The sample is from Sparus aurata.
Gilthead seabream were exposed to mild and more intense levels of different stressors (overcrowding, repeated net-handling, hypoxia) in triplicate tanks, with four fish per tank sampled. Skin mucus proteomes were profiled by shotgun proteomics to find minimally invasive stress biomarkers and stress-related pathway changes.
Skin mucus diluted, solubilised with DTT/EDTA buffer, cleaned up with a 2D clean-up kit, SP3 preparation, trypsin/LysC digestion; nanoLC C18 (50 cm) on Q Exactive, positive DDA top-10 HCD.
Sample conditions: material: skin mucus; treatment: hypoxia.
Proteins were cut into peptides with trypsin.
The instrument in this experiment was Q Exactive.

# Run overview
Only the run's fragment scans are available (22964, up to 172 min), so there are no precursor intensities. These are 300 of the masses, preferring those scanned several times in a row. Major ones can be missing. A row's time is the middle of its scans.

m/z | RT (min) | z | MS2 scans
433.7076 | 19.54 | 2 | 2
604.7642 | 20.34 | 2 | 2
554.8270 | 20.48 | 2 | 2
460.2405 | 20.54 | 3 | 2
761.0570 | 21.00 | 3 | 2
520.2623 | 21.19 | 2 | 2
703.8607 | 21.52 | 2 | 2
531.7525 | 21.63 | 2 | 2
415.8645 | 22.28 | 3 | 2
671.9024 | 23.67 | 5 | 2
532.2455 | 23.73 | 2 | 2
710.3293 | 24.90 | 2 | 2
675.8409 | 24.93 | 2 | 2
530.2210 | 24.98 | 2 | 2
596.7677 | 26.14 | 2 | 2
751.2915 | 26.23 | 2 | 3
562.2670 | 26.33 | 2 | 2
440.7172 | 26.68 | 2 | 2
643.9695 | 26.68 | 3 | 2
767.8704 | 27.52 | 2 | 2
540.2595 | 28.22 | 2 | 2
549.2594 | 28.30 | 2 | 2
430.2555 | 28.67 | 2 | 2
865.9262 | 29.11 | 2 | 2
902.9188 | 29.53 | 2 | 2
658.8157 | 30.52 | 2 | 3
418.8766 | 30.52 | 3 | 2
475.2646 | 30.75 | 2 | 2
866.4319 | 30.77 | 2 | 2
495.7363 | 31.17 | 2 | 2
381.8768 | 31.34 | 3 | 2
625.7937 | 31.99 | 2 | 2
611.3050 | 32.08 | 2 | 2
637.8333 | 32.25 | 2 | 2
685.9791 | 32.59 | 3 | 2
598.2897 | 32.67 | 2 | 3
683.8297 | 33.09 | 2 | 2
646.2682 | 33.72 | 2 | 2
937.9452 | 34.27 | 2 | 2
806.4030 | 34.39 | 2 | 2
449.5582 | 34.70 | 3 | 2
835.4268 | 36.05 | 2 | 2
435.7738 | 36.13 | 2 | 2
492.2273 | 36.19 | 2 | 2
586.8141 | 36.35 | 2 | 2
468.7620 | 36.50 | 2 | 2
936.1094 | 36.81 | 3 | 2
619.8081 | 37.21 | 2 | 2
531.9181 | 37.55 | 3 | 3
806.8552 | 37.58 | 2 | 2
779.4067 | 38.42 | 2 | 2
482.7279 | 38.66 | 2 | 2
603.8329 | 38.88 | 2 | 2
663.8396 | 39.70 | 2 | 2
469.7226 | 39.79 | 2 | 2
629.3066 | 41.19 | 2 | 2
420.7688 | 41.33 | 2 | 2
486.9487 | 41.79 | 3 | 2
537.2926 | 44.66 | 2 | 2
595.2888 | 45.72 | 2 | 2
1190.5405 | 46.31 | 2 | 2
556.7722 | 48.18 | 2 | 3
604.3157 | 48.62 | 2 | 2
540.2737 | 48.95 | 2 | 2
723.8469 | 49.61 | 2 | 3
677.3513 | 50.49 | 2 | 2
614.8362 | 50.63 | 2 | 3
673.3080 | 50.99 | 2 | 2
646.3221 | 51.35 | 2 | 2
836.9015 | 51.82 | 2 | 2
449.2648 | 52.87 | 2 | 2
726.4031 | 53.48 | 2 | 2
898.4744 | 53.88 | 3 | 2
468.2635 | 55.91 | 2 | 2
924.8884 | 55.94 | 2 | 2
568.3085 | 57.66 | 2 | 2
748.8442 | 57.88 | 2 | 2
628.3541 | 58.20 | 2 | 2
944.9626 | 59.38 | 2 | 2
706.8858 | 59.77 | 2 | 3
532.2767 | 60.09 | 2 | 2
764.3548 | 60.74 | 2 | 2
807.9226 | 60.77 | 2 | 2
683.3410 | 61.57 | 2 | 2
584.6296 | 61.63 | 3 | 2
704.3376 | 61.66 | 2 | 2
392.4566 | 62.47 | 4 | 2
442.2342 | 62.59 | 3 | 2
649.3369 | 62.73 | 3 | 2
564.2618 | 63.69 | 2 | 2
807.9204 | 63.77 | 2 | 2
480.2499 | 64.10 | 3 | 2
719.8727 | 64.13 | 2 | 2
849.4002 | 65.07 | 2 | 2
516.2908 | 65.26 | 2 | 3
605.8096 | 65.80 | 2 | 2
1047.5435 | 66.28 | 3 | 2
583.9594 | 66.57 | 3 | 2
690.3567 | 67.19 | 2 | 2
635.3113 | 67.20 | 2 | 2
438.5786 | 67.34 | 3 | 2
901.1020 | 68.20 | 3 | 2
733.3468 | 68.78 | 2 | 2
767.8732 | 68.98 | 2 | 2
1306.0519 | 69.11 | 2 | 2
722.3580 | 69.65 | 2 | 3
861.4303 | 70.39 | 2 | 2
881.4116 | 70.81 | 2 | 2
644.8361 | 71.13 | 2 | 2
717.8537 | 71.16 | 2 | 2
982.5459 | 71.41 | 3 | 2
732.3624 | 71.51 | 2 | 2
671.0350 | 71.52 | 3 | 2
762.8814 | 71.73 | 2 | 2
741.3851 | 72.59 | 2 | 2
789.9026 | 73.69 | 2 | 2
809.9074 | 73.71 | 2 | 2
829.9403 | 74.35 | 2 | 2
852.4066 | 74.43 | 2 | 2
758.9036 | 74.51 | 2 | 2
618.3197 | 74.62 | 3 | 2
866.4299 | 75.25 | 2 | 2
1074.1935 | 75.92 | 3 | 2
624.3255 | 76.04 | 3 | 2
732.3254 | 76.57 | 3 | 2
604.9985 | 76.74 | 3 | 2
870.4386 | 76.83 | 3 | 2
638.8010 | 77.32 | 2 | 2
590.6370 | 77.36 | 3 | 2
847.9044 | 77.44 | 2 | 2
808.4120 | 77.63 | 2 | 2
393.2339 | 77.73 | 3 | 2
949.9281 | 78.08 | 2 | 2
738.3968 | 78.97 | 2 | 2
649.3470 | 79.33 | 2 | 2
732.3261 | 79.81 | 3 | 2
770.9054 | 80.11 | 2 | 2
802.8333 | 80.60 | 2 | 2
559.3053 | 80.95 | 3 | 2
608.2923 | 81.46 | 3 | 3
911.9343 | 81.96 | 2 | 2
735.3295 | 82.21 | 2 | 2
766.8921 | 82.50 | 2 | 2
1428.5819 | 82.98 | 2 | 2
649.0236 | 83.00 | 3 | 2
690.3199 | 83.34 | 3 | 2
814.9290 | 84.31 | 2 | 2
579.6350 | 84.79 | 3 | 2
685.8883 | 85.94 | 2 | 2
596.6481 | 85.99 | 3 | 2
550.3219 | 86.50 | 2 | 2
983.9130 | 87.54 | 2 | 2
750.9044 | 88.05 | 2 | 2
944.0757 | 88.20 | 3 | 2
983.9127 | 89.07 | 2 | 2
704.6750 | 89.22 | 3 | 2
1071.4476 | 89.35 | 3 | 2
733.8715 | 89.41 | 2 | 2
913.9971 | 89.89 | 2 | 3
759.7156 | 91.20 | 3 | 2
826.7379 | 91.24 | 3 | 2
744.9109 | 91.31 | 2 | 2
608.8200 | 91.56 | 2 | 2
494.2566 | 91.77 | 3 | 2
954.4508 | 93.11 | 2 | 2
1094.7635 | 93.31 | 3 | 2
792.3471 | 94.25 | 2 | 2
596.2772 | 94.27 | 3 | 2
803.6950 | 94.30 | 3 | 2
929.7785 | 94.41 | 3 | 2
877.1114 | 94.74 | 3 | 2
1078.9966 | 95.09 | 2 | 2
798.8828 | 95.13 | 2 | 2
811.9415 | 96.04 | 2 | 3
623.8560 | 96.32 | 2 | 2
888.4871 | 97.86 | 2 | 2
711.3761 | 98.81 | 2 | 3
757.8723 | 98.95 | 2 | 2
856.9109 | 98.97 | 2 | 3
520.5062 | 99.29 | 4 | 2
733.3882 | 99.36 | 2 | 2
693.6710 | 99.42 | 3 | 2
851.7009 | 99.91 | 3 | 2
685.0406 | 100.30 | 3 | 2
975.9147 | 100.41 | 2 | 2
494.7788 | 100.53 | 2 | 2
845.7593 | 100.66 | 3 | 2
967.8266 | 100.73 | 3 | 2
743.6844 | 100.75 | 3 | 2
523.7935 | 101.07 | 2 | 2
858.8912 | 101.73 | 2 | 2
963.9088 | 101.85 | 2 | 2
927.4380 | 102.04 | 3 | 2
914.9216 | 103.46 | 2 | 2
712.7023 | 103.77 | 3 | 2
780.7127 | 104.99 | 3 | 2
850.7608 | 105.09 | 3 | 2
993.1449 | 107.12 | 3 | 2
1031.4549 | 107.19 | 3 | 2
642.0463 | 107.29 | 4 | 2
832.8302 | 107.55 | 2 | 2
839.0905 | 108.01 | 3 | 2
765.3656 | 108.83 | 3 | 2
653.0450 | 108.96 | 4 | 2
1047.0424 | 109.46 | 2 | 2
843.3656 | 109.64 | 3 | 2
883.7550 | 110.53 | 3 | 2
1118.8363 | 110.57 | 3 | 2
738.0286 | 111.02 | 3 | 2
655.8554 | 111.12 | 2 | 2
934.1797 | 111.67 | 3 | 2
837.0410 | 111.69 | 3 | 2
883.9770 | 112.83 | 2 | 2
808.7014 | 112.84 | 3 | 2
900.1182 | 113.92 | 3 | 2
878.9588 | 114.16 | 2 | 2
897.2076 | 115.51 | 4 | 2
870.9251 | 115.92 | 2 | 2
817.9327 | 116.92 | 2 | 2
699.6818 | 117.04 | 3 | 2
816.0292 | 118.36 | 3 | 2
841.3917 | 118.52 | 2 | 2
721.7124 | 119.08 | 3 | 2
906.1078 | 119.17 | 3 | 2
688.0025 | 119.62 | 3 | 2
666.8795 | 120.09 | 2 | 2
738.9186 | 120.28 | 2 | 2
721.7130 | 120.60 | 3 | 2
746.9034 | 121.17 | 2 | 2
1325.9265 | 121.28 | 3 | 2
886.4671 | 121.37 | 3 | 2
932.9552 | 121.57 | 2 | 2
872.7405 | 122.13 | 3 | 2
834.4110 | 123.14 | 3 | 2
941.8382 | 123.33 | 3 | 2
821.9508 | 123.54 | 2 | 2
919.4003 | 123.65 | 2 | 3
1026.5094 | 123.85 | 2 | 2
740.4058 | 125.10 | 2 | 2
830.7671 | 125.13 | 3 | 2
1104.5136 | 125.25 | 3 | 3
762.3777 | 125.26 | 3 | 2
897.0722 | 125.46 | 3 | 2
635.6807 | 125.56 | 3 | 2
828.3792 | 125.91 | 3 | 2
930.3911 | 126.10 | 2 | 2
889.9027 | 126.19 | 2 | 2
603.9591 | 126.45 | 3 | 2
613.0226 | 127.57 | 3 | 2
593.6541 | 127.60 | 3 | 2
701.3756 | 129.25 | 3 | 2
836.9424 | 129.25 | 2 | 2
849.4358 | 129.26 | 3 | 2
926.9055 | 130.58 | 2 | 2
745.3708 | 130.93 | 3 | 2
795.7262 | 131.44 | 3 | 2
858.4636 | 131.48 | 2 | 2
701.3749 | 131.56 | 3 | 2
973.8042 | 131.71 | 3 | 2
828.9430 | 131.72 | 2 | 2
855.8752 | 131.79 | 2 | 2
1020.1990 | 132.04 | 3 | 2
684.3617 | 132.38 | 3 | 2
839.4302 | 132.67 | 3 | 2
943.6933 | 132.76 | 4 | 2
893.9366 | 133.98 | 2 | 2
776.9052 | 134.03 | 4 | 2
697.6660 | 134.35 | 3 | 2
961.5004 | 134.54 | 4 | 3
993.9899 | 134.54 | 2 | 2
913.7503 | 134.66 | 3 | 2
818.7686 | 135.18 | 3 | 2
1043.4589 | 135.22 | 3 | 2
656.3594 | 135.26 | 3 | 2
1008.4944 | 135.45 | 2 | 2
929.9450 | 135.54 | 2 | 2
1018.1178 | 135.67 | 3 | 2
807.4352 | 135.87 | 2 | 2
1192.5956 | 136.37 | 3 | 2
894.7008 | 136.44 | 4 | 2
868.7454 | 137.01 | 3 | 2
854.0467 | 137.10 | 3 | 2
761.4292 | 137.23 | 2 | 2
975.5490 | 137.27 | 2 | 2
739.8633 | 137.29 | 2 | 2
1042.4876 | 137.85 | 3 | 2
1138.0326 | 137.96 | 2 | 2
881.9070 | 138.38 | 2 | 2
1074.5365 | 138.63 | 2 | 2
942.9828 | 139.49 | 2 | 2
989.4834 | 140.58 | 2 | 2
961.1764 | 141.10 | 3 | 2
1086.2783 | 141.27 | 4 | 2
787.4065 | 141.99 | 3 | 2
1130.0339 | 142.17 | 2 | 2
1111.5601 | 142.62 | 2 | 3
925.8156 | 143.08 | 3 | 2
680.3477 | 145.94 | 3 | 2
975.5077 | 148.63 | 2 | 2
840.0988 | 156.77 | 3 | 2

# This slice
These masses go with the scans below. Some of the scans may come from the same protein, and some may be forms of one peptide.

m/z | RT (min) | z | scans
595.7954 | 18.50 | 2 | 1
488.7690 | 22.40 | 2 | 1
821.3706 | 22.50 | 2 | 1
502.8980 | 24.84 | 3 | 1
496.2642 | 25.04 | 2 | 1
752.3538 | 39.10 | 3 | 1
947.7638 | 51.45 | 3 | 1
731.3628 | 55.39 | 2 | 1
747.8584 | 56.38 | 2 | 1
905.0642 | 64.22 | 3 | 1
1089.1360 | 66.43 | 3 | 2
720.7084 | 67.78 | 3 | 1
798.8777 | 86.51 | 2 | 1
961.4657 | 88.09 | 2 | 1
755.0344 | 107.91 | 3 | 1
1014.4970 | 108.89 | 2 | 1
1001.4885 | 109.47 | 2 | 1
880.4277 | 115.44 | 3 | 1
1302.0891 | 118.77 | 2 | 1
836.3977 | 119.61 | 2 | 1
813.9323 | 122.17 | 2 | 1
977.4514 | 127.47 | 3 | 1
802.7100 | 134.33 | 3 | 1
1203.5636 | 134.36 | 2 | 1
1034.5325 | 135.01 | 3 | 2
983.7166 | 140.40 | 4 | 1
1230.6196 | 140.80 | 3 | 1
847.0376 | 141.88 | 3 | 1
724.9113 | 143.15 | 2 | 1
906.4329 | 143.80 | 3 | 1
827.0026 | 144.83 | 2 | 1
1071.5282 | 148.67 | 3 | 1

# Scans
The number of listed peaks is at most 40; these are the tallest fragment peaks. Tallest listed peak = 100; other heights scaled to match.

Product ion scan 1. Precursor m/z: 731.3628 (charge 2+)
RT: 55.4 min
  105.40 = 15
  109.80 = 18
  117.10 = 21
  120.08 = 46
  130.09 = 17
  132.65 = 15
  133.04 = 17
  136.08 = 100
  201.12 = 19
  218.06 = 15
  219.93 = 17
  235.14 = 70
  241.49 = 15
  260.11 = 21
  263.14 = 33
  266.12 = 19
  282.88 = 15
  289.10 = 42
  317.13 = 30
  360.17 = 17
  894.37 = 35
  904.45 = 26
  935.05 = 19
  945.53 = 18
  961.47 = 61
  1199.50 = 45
Annotated peaks: 961.47 -> y9, 289.10 -> internal C[Carbamidomethyl]GA, 317.13 -> b3, 904.45 -> y8, 260.11 -> b2, 130.09 -> y1-NH3, 133.04 -> immonium C(cam)
Peptide: VC[Carbamidomethyl]GAIGPC[Carbamidomethyl]VSLNSK 0.90

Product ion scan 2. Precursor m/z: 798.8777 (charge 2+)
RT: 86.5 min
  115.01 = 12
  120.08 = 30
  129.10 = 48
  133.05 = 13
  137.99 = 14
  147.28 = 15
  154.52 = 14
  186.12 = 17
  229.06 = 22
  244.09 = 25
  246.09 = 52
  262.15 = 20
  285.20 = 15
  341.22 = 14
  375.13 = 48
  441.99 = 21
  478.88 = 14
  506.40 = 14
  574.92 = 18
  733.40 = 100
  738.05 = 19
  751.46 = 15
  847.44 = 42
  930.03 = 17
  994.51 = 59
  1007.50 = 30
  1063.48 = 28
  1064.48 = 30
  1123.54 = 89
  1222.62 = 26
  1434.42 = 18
Annotated peaks: 733.40 -> y6, 1123.54 -> y9, 994.51 -> y8, 246.09 -> b2, 375.13 -> b3, 847.44 -> y7, 120.08 -> immonium F, 1222.62 -> y10, 244.09 -> internal NE, 229.06 -> b2-NH3, 262.15 -> y2
Peptide: MNEVEFNPQFVSR 0.99

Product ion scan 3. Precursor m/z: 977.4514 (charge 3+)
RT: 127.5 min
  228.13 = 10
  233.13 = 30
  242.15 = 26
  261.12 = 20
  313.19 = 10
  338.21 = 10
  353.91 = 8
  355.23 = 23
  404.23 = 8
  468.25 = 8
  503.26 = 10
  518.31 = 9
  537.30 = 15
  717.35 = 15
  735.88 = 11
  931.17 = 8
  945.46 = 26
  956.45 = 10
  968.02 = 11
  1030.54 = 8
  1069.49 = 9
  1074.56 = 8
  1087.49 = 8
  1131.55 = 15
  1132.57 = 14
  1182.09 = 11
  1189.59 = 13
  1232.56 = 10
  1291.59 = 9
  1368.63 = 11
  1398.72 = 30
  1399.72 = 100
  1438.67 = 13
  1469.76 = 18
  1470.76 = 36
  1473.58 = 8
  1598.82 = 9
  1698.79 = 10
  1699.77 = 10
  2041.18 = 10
Annotated peaks: 945.46 -> y8, 1131.55 -> y10, 717.35 -> y6, 1438.67 -> y12, 503.26 -> b4, 1232.56 -> b10, 956.45 -> b8-NH3, 1698.79 -> y14, 1291.59 -> y11, 1087.49 -> b9-NH3
Peptide: LFQNINDQMQPYFC[Carbamidomethyl]SVDLNNNEVK 0.90
Apparently also in the isolation window: QLLQAPLDDAQEILQTR (2+), giving 242.15 -> b2, 355.23 -> b3, 404.23 -> y3, 1398.72 -> y12, 1469.76 -> y13

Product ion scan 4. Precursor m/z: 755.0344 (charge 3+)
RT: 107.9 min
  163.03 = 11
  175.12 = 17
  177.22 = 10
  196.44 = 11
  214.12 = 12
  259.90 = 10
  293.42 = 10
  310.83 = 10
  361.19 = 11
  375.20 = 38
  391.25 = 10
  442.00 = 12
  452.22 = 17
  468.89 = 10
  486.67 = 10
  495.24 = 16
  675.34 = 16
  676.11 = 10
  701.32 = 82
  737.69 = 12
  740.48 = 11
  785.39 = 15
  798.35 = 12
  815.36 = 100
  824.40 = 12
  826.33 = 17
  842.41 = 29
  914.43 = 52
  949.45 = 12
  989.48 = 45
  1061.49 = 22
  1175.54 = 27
Annotated peaks: 815.36 -> y7, 701.32 -> y6, 914.43 -> y8, 989.48 -> b10, 375.20 -> y3, 842.41 -> b9, 1175.54 -> y10, 1061.49 -> y9, 175.12 -> y1, 452.22 -> b5, 495.24 -> b10++, 675.34 -> b13++, 785.39 -> b8, 214.12 -> internal VN, 824.40 -> b9-H2O, 361.19 -> internal FVN
Peptide: VAGHSLGYGFVNFVNPNDAER 0.99

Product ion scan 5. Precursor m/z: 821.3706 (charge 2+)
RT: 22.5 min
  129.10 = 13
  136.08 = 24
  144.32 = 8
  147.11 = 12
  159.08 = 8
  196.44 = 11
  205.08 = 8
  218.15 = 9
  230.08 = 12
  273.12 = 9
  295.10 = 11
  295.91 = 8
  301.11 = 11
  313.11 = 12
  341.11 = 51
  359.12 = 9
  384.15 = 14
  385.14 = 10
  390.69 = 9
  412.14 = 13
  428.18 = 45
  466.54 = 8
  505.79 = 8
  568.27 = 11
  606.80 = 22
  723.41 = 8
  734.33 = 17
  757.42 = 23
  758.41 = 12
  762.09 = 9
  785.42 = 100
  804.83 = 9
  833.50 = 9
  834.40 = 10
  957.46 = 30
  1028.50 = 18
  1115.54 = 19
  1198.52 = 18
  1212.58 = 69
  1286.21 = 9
Annotated peaks: 785.42 -> y8, 1212.58 -> y13, 341.11 -> b4-H2O, 428.18 -> internal PSAGD, 957.46 -> y10, 606.80 -> y13++, 1115.54 -> y12, 1028.50 -> y11, 129.10 -> y1-H2O, 412.14 -> b5-H2O, 230.08 -> internal GGD, 147.11 -> y1, 568.27 -> internal PAAEQA, 301.11 -> internal GGDA, 218.15 -> y2, 359.12 -> b4, 159.08 -> a2
Peptide: EGGDAPSAGDPAAEQAAK 0.90

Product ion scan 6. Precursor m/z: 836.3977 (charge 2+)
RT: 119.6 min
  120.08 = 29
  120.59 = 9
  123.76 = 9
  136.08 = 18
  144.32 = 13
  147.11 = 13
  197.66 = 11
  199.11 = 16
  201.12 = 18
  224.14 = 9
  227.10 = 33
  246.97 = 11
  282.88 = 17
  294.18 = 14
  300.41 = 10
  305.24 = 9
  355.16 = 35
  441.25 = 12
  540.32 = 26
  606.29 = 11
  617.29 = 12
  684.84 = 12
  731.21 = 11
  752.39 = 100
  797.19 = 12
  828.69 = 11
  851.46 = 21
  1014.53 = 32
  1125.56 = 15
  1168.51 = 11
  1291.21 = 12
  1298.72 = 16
Annotated peaks: 752.39 -> y6, 355.16 -> internal PEQ, 227.10 -> internal PE, 1014.53 -> y8, 120.08 -> immonium F, 540.32 -> y4, 851.46 -> y7, 136.08 -> immonium Y, 199.11 -> internal PE-CO, 1125.56 -> y9-NH3, 294.18 -> y2, 147.11 -> y1, 684.84 -> y11++, 441.25 -> y3, 617.29 -> internal PEQYV, 606.29 -> internal PDVFF
Peptide: ESSPEQYVPDVFFK 0.99

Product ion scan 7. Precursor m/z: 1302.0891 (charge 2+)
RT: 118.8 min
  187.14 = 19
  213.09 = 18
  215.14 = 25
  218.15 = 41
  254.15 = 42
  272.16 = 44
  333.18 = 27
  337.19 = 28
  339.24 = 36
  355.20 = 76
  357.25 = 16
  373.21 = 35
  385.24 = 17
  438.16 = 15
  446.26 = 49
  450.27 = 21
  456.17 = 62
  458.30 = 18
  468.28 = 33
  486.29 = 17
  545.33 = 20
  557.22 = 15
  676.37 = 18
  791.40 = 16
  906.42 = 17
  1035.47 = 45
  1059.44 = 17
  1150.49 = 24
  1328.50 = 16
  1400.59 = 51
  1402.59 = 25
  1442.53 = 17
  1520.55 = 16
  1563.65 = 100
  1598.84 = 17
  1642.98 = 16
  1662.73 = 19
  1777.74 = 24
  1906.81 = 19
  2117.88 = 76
Annotated peaks: 1563.65 -> y13, 2117.88 -> y19, 456.17 -> internal PDGAD, 1400.59 -> y12, 446.26 -> y4, 1035.47 -> y9, 272.16 -> b3, 254.15 -> b3-H2O, 218.15 -> y2, 373.21 -> internal GTIT, 468.28 -> b5-H2O, 333.18 -> y3, 215.14 -> internal TI, 1777.74 -> y15, 1150.49 -> y10, 545.33 -> y5, 187.14 -> internal TI-CO, 1662.73 -> y14, 458.30 -> a5, 213.09 -> internal PD, 676.37 -> y6, 906.42 -> y8, 1059.44 -> y19++, 486.29 -> b5, 385.24 -> b4, 791.40 -> y7, 357.25 -> a4
Peptide: LGTITPDGADVYSYDEDDMVLDAK 0.99

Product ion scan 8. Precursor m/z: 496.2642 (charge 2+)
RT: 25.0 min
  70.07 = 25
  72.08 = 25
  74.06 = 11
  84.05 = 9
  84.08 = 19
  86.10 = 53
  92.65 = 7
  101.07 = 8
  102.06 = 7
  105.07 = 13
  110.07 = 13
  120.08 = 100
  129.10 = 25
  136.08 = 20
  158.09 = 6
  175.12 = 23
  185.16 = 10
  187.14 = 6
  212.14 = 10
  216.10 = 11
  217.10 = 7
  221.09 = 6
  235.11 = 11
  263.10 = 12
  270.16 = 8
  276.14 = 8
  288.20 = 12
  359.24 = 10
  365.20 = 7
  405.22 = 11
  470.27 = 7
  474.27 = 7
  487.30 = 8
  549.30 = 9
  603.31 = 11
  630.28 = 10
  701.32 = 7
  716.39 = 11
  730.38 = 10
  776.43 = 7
Annotated peaks: none made
Peptide: no reliable match

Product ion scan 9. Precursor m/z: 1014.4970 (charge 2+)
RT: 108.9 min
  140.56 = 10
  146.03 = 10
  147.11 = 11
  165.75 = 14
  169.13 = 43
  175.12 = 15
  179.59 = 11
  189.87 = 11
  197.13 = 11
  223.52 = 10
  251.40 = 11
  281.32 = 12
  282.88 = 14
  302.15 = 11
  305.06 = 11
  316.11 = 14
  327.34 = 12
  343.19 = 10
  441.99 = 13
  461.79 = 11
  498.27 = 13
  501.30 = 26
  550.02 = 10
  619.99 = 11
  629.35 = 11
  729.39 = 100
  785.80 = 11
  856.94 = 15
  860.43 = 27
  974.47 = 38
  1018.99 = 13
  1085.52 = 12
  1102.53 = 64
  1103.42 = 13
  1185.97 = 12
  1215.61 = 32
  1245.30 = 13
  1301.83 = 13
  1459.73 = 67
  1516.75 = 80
Annotated peaks: 729.39 -> y6, 1516.75 -> y13, 1459.73 -> y12, 1102.53 -> y9, 169.13 -> internal PV-CO, 974.47 -> y8, 1215.61 -> y10, 860.43 -> y7, 856.94 -> y15++, 175.12 -> y1, 316.11 -> b3, 498.27 -> internal PVGPF, 1085.52 -> y9-NH3, 302.15 -> internal GPF, 197.13 -> internal PV
Peptide: EDAPVGPFLQNMPSEQIR 0.99

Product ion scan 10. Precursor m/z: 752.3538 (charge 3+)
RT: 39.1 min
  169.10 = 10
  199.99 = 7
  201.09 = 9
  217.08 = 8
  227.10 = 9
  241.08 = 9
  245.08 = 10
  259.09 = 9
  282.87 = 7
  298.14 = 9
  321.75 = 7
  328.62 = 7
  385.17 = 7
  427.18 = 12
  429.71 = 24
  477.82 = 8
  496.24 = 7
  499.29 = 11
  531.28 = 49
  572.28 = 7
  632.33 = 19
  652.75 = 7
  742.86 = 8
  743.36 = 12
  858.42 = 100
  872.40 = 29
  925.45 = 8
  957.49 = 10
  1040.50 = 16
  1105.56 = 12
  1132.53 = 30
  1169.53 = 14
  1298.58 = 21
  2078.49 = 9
Annotated peaks: 858.42 -> y8, 531.28 -> y5, 872.40 -> b8, 429.71 -> y8++, 1298.58 -> b12, 632.33 -> y6, 1040.50 -> b10, 1169.53 -> b11, 427.18 -> internal EEPA, 743.36 -> b7, 499.29 -> b5, 169.10 -> internal PA, 245.08 -> internal DE, 957.49 -> y9, 201.09 -> internal AE, 227.10 -> internal EP, 259.09 -> internal EE, 298.14 -> internal EPA, 241.08 -> internal EE-H2O, 217.08 -> internal SE, 385.17 -> internal PASE, 496.24 -> internal PETPA
Peptide: KAEAVDEEPAEEVPETPASEK 0.90

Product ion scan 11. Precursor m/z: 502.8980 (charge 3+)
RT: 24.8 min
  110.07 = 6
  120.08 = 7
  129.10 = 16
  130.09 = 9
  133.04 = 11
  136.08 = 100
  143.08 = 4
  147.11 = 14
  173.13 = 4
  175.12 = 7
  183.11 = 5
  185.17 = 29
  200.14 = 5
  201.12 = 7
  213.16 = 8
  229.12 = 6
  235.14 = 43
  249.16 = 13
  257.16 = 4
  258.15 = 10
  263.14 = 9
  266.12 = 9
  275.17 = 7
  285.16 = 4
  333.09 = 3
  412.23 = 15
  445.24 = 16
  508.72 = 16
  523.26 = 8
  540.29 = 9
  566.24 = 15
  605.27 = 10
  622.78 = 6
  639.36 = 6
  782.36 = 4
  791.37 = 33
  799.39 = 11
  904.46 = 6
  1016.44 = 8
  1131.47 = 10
Annotated peaks: 136.08 -> immonium Y, 235.14 -> a2, 129.10 -> y1-H2O, 508.72 -> y8++, 566.24 -> y9++, 412.23 -> y3, 147.11 -> y1, 799.39 -> y6, 133.04 -> immonium C(cam), 1131.47 -> y9, 258.15 -> y2-NH3, 266.12 -> internal QH, 540.29 -> y4, 263.14 -> b2, 130.09 -> y1-NH3, 1016.44 -> y8, 523.26 -> y4-NH3, 201.12 -> internal LD-CO, 275.17 -> y2, 110.07 -> immonium H, 622.78 -> y10++, 639.36 -> y5, 229.12 -> internal LD, 257.16 -> y2-H2O, 782.36 -> y6-NH3, 333.09 -> internal DGC[Carbamidomethyl]
Peptide: VYLDGC[Carbamidomethyl]C[Carbamidomethyl]VQHQK 0.99

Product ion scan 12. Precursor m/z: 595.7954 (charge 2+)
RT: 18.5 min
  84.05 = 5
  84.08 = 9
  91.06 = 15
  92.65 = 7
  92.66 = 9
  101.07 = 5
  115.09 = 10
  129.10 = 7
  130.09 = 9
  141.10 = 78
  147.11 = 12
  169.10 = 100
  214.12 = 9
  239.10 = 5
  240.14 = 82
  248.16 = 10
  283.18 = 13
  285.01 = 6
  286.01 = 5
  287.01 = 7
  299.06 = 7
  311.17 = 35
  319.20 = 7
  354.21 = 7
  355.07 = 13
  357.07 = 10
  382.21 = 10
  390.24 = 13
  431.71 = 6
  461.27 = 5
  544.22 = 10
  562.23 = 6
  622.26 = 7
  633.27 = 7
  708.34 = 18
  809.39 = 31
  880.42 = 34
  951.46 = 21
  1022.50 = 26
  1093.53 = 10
Annotated peaks: 169.10 -> b2, 240.14 -> b3, 141.10 -> a2, 311.17 -> b4, 880.42 -> y9, 809.39 -> y8, 1022.50 -> y11, 951.46 -> y10, 708.34 -> y7, 283.18 -> a4, 390.24 -> y4, 147.11 -> y1, 248.16 -> y2, 382.21 -> b5, 1093.53 -> y12, 84.08 -> immonium K-NH3, 214.12 -> internal AAA, 130.09 -> y1-NH3, 319.20 -> y3, 129.10 -> y1-H2O, 354.21 -> a5, 431.71 -> y9-H2O++, 461.27 -> y5
Peptide: PAAAATSC[Carbamidomethyl]AAATK 0.99

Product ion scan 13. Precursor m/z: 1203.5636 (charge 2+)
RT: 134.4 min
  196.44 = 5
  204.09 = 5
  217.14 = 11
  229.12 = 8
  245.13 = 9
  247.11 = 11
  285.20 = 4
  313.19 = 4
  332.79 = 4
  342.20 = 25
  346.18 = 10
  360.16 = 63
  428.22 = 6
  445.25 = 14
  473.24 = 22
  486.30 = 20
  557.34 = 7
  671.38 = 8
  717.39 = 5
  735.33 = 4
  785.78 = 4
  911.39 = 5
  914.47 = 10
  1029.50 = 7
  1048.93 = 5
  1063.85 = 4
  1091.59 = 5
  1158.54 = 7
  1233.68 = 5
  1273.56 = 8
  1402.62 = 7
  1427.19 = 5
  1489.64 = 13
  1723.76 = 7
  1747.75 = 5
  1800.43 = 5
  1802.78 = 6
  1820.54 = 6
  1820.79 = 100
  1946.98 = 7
Annotated peaks: 1820.79 -> y16, 360.16 -> b3, 342.20 -> internal LDL, 473.24 -> b4, 486.30 -> y4, 445.25 -> a4, 1489.64 -> y13, 217.14 -> a2, 914.47 -> y8, 245.13 -> b2, 229.12 -> internal LD, 1273.56 -> y11, 671.38 -> y6, 1029.50 -> y9, 1158.54 -> y10, 557.34 -> y5, 1802.78 -> y16-H2O
Peptide: MLDLLPSFSEDEDNENAPTIR 0.99

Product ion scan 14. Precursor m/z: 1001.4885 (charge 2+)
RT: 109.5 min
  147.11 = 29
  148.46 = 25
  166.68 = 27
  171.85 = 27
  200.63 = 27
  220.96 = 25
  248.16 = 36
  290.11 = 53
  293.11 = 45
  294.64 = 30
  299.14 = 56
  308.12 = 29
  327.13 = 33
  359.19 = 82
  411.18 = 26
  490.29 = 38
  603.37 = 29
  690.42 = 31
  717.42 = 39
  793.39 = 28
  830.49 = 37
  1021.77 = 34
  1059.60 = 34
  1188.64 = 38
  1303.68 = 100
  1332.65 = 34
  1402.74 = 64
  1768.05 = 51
Annotated peaks: 1303.68 -> y11, 359.19 -> y3-H2O, 1402.74 -> y12, 299.14 -> internal YY-CO, 290.11 -> b3-H2O, 293.11 -> internal YE, 717.42 -> y6, 1188.64 -> y10, 490.29 -> y4, 830.49 -> y7, 248.16 -> y2, 1059.60 -> y9, 327.13 -> internal YY, 603.37 -> y5, 147.11 -> y1, 308.12 -> b3
Peptide: GSYYEVDEQTLNIIETK 0.99

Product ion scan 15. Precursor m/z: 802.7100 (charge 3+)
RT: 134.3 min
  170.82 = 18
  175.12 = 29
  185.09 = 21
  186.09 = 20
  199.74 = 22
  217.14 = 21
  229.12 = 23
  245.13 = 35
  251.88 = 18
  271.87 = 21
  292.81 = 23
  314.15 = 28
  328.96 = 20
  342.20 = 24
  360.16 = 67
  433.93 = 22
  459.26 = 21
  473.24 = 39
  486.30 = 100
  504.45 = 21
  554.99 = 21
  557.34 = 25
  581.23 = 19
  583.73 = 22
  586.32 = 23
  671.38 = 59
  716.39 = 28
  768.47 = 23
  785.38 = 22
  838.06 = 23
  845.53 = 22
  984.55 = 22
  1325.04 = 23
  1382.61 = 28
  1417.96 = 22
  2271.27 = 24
The same neutral mass as scan 13, in a different charge state and at about the same time. The peaks in common include scan 13's b2, b3, b4, y4, y5 and y6.
Annotated peaks: 486.30 -> y4, 360.16 -> b3, 671.38 -> y6, 473.24 -> b4, 245.13 -> b2, 175.12 -> y1, 557.34 -> y5, 342.20 -> internal LDL, 586.32 -> b5, 217.14 -> a2
Peptide: MLDLLPSFSEDEDNENAPTIR 0.90

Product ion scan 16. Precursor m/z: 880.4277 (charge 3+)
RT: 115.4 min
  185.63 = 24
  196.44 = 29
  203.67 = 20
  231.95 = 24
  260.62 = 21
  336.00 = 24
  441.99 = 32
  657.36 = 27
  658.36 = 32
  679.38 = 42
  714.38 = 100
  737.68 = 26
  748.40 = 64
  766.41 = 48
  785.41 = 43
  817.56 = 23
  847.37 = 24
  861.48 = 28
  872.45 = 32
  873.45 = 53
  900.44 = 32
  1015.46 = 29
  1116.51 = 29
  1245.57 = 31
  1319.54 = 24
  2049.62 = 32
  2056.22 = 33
Annotated peaks: 714.38 -> y7, 748.40 -> b7-H2O, 766.41 -> b7, 785.41 -> y8, 679.38 -> b6, 900.44 -> y9, 1245.57 -> y12, 1116.51 -> y11, 1015.46 -> y10, 861.48 -> b8-H2O, 657.36 -> y6
Peptide: HTVEVLSLLSDEAETDDAGPGENLK 0.90

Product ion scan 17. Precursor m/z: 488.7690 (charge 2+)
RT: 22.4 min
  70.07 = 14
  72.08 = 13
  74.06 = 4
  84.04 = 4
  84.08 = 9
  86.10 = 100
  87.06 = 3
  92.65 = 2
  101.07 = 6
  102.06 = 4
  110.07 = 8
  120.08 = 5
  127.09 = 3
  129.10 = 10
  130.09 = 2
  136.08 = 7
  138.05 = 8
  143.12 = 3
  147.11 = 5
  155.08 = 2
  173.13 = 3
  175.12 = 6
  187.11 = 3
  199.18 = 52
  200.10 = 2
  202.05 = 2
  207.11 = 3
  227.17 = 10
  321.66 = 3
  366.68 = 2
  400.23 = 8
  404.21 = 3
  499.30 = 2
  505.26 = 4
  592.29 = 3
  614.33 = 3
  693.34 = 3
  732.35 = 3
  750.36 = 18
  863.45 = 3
Annotated peaks: 86.10 -> immonium L/I, 199.18 -> a2, 750.36 -> y8, 227.17 -> b2, 129.10 -> y1-H2O, 84.08 -> immonium K-NH3, 147.11 -> y1, 505.26 -> y5, 84.04 -> immonium E-H2O, 74.06 -> immonium T, 102.06 -> immonium E, 592.29 -> y6, 404.21 -> y4, 693.34 -> y7, 863.45 -> y9, 732.35 -> y8-H2O, 130.09 -> y1-NH3, 366.68 -> y8-H2O++
Peptide: LLGTSTGAEK 0.99

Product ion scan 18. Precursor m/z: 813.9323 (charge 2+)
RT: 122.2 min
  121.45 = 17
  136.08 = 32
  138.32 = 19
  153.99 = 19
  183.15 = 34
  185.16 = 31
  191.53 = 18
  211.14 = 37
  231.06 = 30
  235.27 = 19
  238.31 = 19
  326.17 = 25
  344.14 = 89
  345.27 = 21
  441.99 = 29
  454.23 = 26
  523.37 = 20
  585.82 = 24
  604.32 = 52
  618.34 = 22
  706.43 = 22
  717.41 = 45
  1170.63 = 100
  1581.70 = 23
Annotated peaks: 1170.63 -> y11, 344.14 -> b3, 717.41 -> y7, 211.14 -> internal IP, 183.15 -> internal IP-CO, 231.06 -> b2, 454.23 -> internal PLDQ, 326.17 -> internal PLD, 585.82 -> y11++, 618.34 -> y6
Peptide: DDIIPLDQVSALEAK 0.90

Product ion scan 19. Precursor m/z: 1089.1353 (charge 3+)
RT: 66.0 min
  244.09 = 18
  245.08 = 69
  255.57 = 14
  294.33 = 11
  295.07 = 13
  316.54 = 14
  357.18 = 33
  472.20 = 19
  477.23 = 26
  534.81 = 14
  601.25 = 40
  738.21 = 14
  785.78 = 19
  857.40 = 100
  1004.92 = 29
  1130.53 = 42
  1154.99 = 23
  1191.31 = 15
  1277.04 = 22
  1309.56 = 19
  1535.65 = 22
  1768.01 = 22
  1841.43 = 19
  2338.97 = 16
Annotated peaks: 857.40 -> y8, 245.08 -> b2, 601.25 -> b5, 357.18 -> internal ELN, 1004.92 -> y18++, 477.23 -> y4, 1154.99 -> y21++, 1535.65 -> y14, 1309.56 -> y12, 472.20 -> b4, 244.09 -> internal NE
Peptide: DELNELDQSNVTEENPEGEEHPPADSENK 0.90

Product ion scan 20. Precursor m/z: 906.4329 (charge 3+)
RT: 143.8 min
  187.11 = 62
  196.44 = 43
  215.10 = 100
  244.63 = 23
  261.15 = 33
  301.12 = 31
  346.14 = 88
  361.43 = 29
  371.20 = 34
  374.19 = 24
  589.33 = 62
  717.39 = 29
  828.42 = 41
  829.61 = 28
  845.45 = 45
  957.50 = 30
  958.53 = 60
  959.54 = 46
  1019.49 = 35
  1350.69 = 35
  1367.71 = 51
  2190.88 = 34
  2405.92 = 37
Annotated peaks: 215.10 -> b2, 346.14 -> b3, 589.33 -> y5, 187.11 -> a2, 958.53 -> y8, 845.45 -> y7, 828.42 -> y7-NH3, 371.20 -> y3-H2O, 261.15 -> y2, 717.39 -> y6
Peptide: DVMVEANTQEYAFNFLQQSLQNK 0.90

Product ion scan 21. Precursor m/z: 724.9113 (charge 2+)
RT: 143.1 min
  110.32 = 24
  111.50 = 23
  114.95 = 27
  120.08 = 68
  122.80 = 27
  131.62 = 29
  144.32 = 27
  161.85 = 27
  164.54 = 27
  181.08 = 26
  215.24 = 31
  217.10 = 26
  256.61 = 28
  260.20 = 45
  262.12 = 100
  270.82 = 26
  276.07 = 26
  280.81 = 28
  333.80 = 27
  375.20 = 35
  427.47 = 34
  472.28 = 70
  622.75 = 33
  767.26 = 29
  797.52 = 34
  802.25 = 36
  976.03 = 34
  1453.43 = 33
Annotated peaks: 262.12 -> b2, 472.28 -> y4, 120.08 -> immonium F, 260.20 -> y2, 375.20 -> b3
Peptide: FNLLQYVVPDIK 0.90

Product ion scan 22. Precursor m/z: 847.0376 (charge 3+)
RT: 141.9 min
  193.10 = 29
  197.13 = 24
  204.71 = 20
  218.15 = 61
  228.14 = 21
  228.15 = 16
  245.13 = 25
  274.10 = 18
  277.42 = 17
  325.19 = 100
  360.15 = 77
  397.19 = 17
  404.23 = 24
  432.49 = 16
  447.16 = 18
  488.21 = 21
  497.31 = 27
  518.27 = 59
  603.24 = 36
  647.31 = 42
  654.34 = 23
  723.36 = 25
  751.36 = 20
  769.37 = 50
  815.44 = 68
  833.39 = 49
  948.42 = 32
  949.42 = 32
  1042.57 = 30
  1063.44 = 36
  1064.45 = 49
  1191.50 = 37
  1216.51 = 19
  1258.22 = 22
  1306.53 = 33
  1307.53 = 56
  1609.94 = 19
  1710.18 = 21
Annotated peaks: 325.19 -> internal PVQ, 360.15 -> internal DPF, 218.15 -> y2, 518.27 -> y4, 833.39 -> y6, 647.31 -> y5, 1191.50 -> y9, 1063.44 -> y8, 603.24 -> internal PFDQD, 1306.53 -> y10, 949.42 -> y7 isotope, 948.42 -> y7, 193.10 -> a2, 404.23 -> y3, 654.34 -> internal PVQSIE, 488.21 -> internal PFDQ
Peptide: GYPVQSIEDPFDQDDWENWAK 0.90

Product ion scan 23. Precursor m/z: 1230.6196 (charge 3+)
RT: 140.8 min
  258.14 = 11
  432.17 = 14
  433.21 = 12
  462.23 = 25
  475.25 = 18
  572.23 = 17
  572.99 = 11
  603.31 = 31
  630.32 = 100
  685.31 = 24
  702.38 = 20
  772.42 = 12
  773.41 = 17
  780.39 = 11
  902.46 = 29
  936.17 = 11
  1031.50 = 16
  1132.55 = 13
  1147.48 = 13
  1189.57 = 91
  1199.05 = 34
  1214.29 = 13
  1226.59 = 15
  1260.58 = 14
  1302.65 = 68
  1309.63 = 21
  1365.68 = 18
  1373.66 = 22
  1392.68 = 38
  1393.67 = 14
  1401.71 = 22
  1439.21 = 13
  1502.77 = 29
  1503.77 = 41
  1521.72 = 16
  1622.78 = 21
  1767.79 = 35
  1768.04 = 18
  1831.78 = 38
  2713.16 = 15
Annotated peaks: 1189.57 -> y11, 1302.65 -> y12, 1503.77 -> y14 isotope, 603.31 -> y5, 902.46 -> y8, 1502.77 -> y14, 1401.71 -> y13, 702.38 -> y6, 475.25 -> y4, 773.41 -> y7, 1031.50 -> y9, 432.17 -> b5, 1132.55 -> y10, 258.14 -> y2-NH3
Peptide: DSTGARIIFPTADDKDQELITVIGTEEAVQEAQK isolated at M+1 0.60 or DSTGARIIFPTADDKDQ[Deamidated]ELITVIGTEEAVQEAQK 0.30

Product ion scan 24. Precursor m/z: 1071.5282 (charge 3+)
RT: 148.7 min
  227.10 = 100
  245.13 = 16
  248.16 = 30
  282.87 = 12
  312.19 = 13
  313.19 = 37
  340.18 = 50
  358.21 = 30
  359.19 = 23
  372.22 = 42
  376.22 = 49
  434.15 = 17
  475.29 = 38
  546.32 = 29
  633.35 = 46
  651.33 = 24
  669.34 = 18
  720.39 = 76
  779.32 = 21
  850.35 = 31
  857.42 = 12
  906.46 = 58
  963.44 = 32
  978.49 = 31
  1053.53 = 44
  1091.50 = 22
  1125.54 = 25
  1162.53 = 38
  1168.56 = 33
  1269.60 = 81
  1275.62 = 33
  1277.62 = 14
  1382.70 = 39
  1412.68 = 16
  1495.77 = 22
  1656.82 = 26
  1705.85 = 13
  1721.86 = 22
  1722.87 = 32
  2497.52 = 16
Annotated peaks: 227.10 -> internal EP, 1269.60 -> y11, 720.39 -> y7, 906.46 -> y8, 340.18 -> internal PEI, 376.22 -> y3, 633.35 -> y6, 1053.53 -> y9, 1382.70 -> y12, 475.29 -> y4, 1162.53 -> b11, 313.19 -> b3, 1275.62 -> b12, 1168.56 -> y10, 1722.87 -> y15 isotope, 248.16 -> y2, 358.21 -> y3-H2O, 546.32 -> y5, 359.19 -> y3-NH3, 1721.86 -> y15, 1091.50 -> b10, 1495.77 -> y13, 669.34 -> internal PEILTD, 434.15 -> internal AC[Carbamidomethyl]MA, 245.13 -> internal PF
Peptide: AQIPFTAC[Carbamidomethyl]MAALSEPEILTDFWSSAVQTK 0.99

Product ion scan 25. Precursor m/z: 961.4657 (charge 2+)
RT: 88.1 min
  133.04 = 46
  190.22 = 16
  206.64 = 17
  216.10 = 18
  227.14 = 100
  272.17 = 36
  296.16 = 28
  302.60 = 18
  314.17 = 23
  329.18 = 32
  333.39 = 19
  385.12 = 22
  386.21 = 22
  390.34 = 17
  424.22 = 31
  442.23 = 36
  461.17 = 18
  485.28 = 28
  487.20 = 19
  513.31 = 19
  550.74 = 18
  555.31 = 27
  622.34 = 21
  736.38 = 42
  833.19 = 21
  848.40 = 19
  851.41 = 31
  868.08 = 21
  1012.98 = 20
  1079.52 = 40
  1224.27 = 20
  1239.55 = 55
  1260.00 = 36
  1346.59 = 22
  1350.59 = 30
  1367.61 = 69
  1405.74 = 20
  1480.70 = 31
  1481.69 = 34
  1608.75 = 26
Annotated peaks: 227.14 -> b2, 1367.61 -> y11, 1239.55 -> y10, 133.04 -> immonium C(cam), 736.38 -> y6, 1079.52 -> y9, 442.23 -> b4, 272.17 -> y2, 1481.69 -> y12 isotope, 329.18 -> internal LSQ, 851.41 -> y7, 424.22 -> b4-H2O, 1480.70 -> y12, 1350.59 -> y11-NH3, 485.28 -> y4, 296.16 -> b3-H2O, 555.31 -> b5, 1608.75 -> y13, 314.17 -> b3, 386.21 -> y3, 622.34 -> y5, 848.40 -> y14++, 216.10 -> internal SQ
Peptide: [Acetyl]-ALSQIQC[Carbamidomethyl]LDDNHVNPR 0.99

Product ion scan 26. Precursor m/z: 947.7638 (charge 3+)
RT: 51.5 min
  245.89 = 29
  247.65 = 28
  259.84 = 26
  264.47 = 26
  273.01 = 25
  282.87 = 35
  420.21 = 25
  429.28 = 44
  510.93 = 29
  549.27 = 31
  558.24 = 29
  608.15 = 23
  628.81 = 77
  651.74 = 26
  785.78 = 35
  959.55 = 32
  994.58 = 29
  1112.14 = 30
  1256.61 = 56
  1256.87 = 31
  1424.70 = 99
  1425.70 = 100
Annotated peaks: 1425.70 -> y14 isotope, 1424.70 -> y14, 628.81 -> y12++, 1256.61 -> y12, 429.28 -> y4
Peptide: QAAEEMEVEAEEAPAPENGAEETPGKK 0.60

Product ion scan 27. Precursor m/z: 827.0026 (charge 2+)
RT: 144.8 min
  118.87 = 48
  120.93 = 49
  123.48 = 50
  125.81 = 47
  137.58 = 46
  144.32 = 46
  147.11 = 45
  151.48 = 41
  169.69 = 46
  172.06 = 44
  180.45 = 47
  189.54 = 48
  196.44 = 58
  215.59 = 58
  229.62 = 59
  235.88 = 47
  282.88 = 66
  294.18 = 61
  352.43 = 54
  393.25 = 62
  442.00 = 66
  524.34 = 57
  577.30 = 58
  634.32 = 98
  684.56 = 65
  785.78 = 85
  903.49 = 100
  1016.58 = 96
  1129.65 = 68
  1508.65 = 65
Annotated peaks: 903.49 -> y9, 634.32 -> y6, 1016.58 -> y10, 1129.65 -> y11, 393.25 -> b4-H2O, 294.18 -> y2, 577.30 -> y5, 524.34 -> b5, 147.11 -> y1
Peptide: LPLSIIIIGVGPADFK 0.90

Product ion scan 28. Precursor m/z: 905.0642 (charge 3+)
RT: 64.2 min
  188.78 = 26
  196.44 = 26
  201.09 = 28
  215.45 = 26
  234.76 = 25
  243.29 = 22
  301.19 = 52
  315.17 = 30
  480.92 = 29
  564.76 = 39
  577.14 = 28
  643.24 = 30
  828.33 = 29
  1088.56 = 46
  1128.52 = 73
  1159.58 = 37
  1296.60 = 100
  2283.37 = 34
Annotated peaks: 1296.60 -> y13, 1128.52 -> y11, 301.19 -> y3, 564.76 -> y11++, 643.24 -> b6-NH3, 201.09 -> internal AE
Peptide: QAAEEMEVEAEEAPAPENGAEETPGK 0.60

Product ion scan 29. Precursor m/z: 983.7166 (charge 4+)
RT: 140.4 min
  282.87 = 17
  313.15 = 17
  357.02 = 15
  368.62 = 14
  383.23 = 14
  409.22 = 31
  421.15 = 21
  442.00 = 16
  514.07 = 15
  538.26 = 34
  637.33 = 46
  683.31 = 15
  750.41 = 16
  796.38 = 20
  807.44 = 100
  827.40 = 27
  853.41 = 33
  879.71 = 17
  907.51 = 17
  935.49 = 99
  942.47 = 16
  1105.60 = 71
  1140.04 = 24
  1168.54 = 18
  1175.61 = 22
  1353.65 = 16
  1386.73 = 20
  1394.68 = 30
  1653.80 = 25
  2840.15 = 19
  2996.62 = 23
Annotated peaks: 807.44 -> y7, 935.49 -> y8, 1105.60 -> y10, 637.33 -> y5, 538.26 -> y4, 853.41 -> b15++, 409.22 -> y3, 827.40 -> y14++, 1653.80 -> y14, 1140.04 -> b20++, 421.15 -> internal PYC[Carbamidomethyl], 796.38 -> b14++, 313.15 -> internal NPT, 750.41 -> y6
Peptide: LPPDYQ[Deamidated]AAHHEFALNFNPTNPYC[Carbamidomethyl]QGIQGIVEAYR 0.30 or LPPDYQAAHHEFALN[Deamidated]FNPTNPYC[Carbamidomethyl]QGIQGIVEAYR 0.30 or LPPDYQAAHHEFALNFN[Deamidated]PTNPYC[Carbamidomethyl]QGIQGIVEAYR 0.10 or LPPDYQAAHHEFALNFNPTN[Deamidated]PYC[Carbamidomethyl]QGIQGIVEAYR 0.10

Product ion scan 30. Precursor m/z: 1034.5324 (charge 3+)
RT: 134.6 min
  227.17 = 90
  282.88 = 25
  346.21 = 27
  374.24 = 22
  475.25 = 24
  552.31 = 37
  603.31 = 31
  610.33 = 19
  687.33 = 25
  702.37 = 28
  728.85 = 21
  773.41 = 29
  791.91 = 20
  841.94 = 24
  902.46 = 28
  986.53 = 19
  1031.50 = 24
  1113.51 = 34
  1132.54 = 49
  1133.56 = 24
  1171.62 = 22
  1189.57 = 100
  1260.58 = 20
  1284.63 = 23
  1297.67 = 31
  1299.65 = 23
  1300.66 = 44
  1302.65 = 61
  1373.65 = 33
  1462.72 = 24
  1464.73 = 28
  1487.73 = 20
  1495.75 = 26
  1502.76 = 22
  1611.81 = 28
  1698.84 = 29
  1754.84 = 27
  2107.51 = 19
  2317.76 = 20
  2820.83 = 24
Annotated peaks: 1189.57 -> y11, 227.17 -> b2, 1302.65 -> y12, 1132.54 -> y10, 1373.65 -> b12, 603.31 -> y5, 773.41 -> y7, 702.37 -> y6, 902.46 -> y8, 346.21 -> y3, 687.33 -> b12++, 475.25 -> y4, 841.94 -> b15-H2O++, 1031.50 -> y9, 1284.63 -> y12-H2O, 1502.76 -> y14, 374.24 -> b3, 791.91 -> b14-NH3++
Peptide: IIFPTADDKDQELITVIGTEEAVQEAQK 0.99

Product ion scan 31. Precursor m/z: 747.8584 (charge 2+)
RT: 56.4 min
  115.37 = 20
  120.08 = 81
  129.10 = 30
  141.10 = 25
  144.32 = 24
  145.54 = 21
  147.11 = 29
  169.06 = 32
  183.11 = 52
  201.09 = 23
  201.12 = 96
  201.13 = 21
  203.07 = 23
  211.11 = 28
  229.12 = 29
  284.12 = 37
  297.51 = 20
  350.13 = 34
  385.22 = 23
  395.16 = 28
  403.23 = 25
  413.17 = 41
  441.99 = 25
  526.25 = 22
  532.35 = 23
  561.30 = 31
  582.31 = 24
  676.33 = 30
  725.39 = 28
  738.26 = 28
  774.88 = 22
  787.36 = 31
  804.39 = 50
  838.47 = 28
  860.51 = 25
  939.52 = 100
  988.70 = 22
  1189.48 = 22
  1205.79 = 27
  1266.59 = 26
Annotated peaks: 201.12 -> a2, 120.08 -> immonium F, 804.39 -> y7, 413.17 -> b4-H2O, 350.13 -> internal SDF, 561.30 -> y5, 787.36 -> y7-NH3, 676.33 -> y6, 129.10 -> y1-H2O, 147.11 -> y1, 229.12 -> b2, 211.11 -> b2-H2O, 1266.59 -> y11, 403.23 -> y3, 385.22 -> y3-H2O
Peptide: EVSDFIQDSAQQK 0.99

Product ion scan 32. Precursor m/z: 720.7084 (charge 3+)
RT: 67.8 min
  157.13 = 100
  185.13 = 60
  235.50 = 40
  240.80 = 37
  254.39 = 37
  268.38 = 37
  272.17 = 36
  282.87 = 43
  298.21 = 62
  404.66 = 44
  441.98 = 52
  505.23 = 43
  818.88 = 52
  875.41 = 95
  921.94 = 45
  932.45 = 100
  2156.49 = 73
Annotated peaks: 157.13 -> a2, 875.41 -> y16++, 298.21 -> b3, 185.13 -> b2, 818.88 -> y15++, 505.23 -> y4
Peptide: ALLLLAQGSRDESTTVDNEK 0.90

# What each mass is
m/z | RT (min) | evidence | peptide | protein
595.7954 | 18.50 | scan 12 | PAAAATSC[Carbamidomethyl]AAATK | cast
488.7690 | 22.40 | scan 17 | LLGTSTGAEK | UGP2
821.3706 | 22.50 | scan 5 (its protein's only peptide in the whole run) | EGGDAPSAGDPAAEQAAK | TRMT1L (rests on one peptide)
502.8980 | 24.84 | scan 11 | VYLDGC[Carbamidomethyl]C[Carbamidomethyl]VQHQK | uba7
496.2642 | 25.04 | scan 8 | unknown | -
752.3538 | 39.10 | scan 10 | KAEAVDEEPAEEVPETPASEK | NOP56
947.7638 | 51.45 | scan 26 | QAAEEMEVEAEEAPAPENGAEETPGKK (uncertain) | NOP56, if the peptide is right
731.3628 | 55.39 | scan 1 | VC[Carbamidomethyl]GAIGPC[Carbamidomethyl]VSLNSK | SEC23B
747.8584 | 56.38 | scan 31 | EVSDFIQDSAQQK | SPAG7
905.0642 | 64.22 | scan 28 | QAAEEMEVEAEEAPAPENGAEETPGK (uncertain) | NOP56, if the peptide is right
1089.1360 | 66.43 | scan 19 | DELNELDQSNVTEENPEGEEHPPADSENK | SERBP1
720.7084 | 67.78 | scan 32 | ALLLLAQGSRDESTTVDNEK | ANXA3
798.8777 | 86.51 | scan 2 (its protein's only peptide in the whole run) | MNEVEFNPQFVSR | TRMT112 (rests on one peptide)
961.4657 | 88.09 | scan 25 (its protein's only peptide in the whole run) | [Acetyl]-ALSQIQC[Carbamidomethyl]LDDNHVNPR | Mucin-5AC-like (A0A671YMJ9) (rests on one peptide)
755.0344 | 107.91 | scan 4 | VAGHSLGYGFVNFVNPNDAER | ELAVL1
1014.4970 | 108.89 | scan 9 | EDAPVGPFLQNMPSEQIR | EIF3A
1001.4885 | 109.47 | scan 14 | GSYYEVDEQTLNIIETK | AIG1-type G domain-containing protein (A0A671U0M7)
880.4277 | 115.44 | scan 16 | HTVEVLSLLSDEAETDDAGPGENLK | gspt1l
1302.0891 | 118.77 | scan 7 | LGTITPDGADVYSYDEDDMVLDAK | USP5
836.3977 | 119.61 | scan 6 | ESSPEQYVPDVFFK | NPLOC4
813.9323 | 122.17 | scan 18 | DDIIPLDQVSALEAK | CMBL
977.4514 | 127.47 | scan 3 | LFQNINDQMQPYFC[Carbamidomethyl]SVDLNNNEVK | Poly [ADP-ribose] polymerase (A0A671UDR1)
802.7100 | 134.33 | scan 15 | MLDLLPSFSEDEDNENAPTIR | uba7
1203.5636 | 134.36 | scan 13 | MLDLLPSFSEDEDNENAPTIR | uba7
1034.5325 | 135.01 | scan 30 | IIFPTADDKDQELITVIGTEEAVQEAQK | HDLBP
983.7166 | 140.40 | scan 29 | LPPDYQ[Deamidated]AAHHEFALNFNPTNPYC[Carbamidomethyl]QGIQGIVEAYR (only a guess) | CPNE1, if the peptide is right
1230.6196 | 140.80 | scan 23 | DSTGARIIFPTADDKDQELITVIGTEEAVQEAQK isolated at M+1 (uncertain) | HDLBP
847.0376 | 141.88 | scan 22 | GYPVQSIEDPFDQDDWENWAK | ENO3
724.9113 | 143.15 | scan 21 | FNLLQYVVPDIK | EIF3A
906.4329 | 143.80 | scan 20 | DVMVEANTQEYAFNFLQQSLQNK | Myosin tail domain-containing protein (A0A671VLB5)
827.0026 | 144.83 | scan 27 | LPLSIIIIGVGPADFK | CPNE1
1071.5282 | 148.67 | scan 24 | AQIPFTAC[Carbamidomethyl]MAALSEPEILTDFWSSAVQTK | USP5

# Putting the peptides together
- Scans 7 and 24: 2 peptides of Ubiquitin carboxyl-terminal hydrolase (USP5, A0A671YFJ7). These scans cover residues 245-268 and 518-546 of its 847 residues.
- Scans 9 and 21: 2 peptides of Eukaryotic translation initiation factor 3 subunit A (EIF3A, A0A671XTV4). These scans cover residues 377-388 and 503-520 of its 1231 residues.
- Scans 11, 13 and 15: 2 peptides of E1 ubiquitin-activating enzyme (uba7, A0A671XK77). These scans cover residues 533-544 and 988-1008 of its 1012 residues.
- Scans 23 and 30: 2 peptides of Vigilin (HDLBP, A0A671VJ82). These scans cover residues 759-792 of its 1274 residues.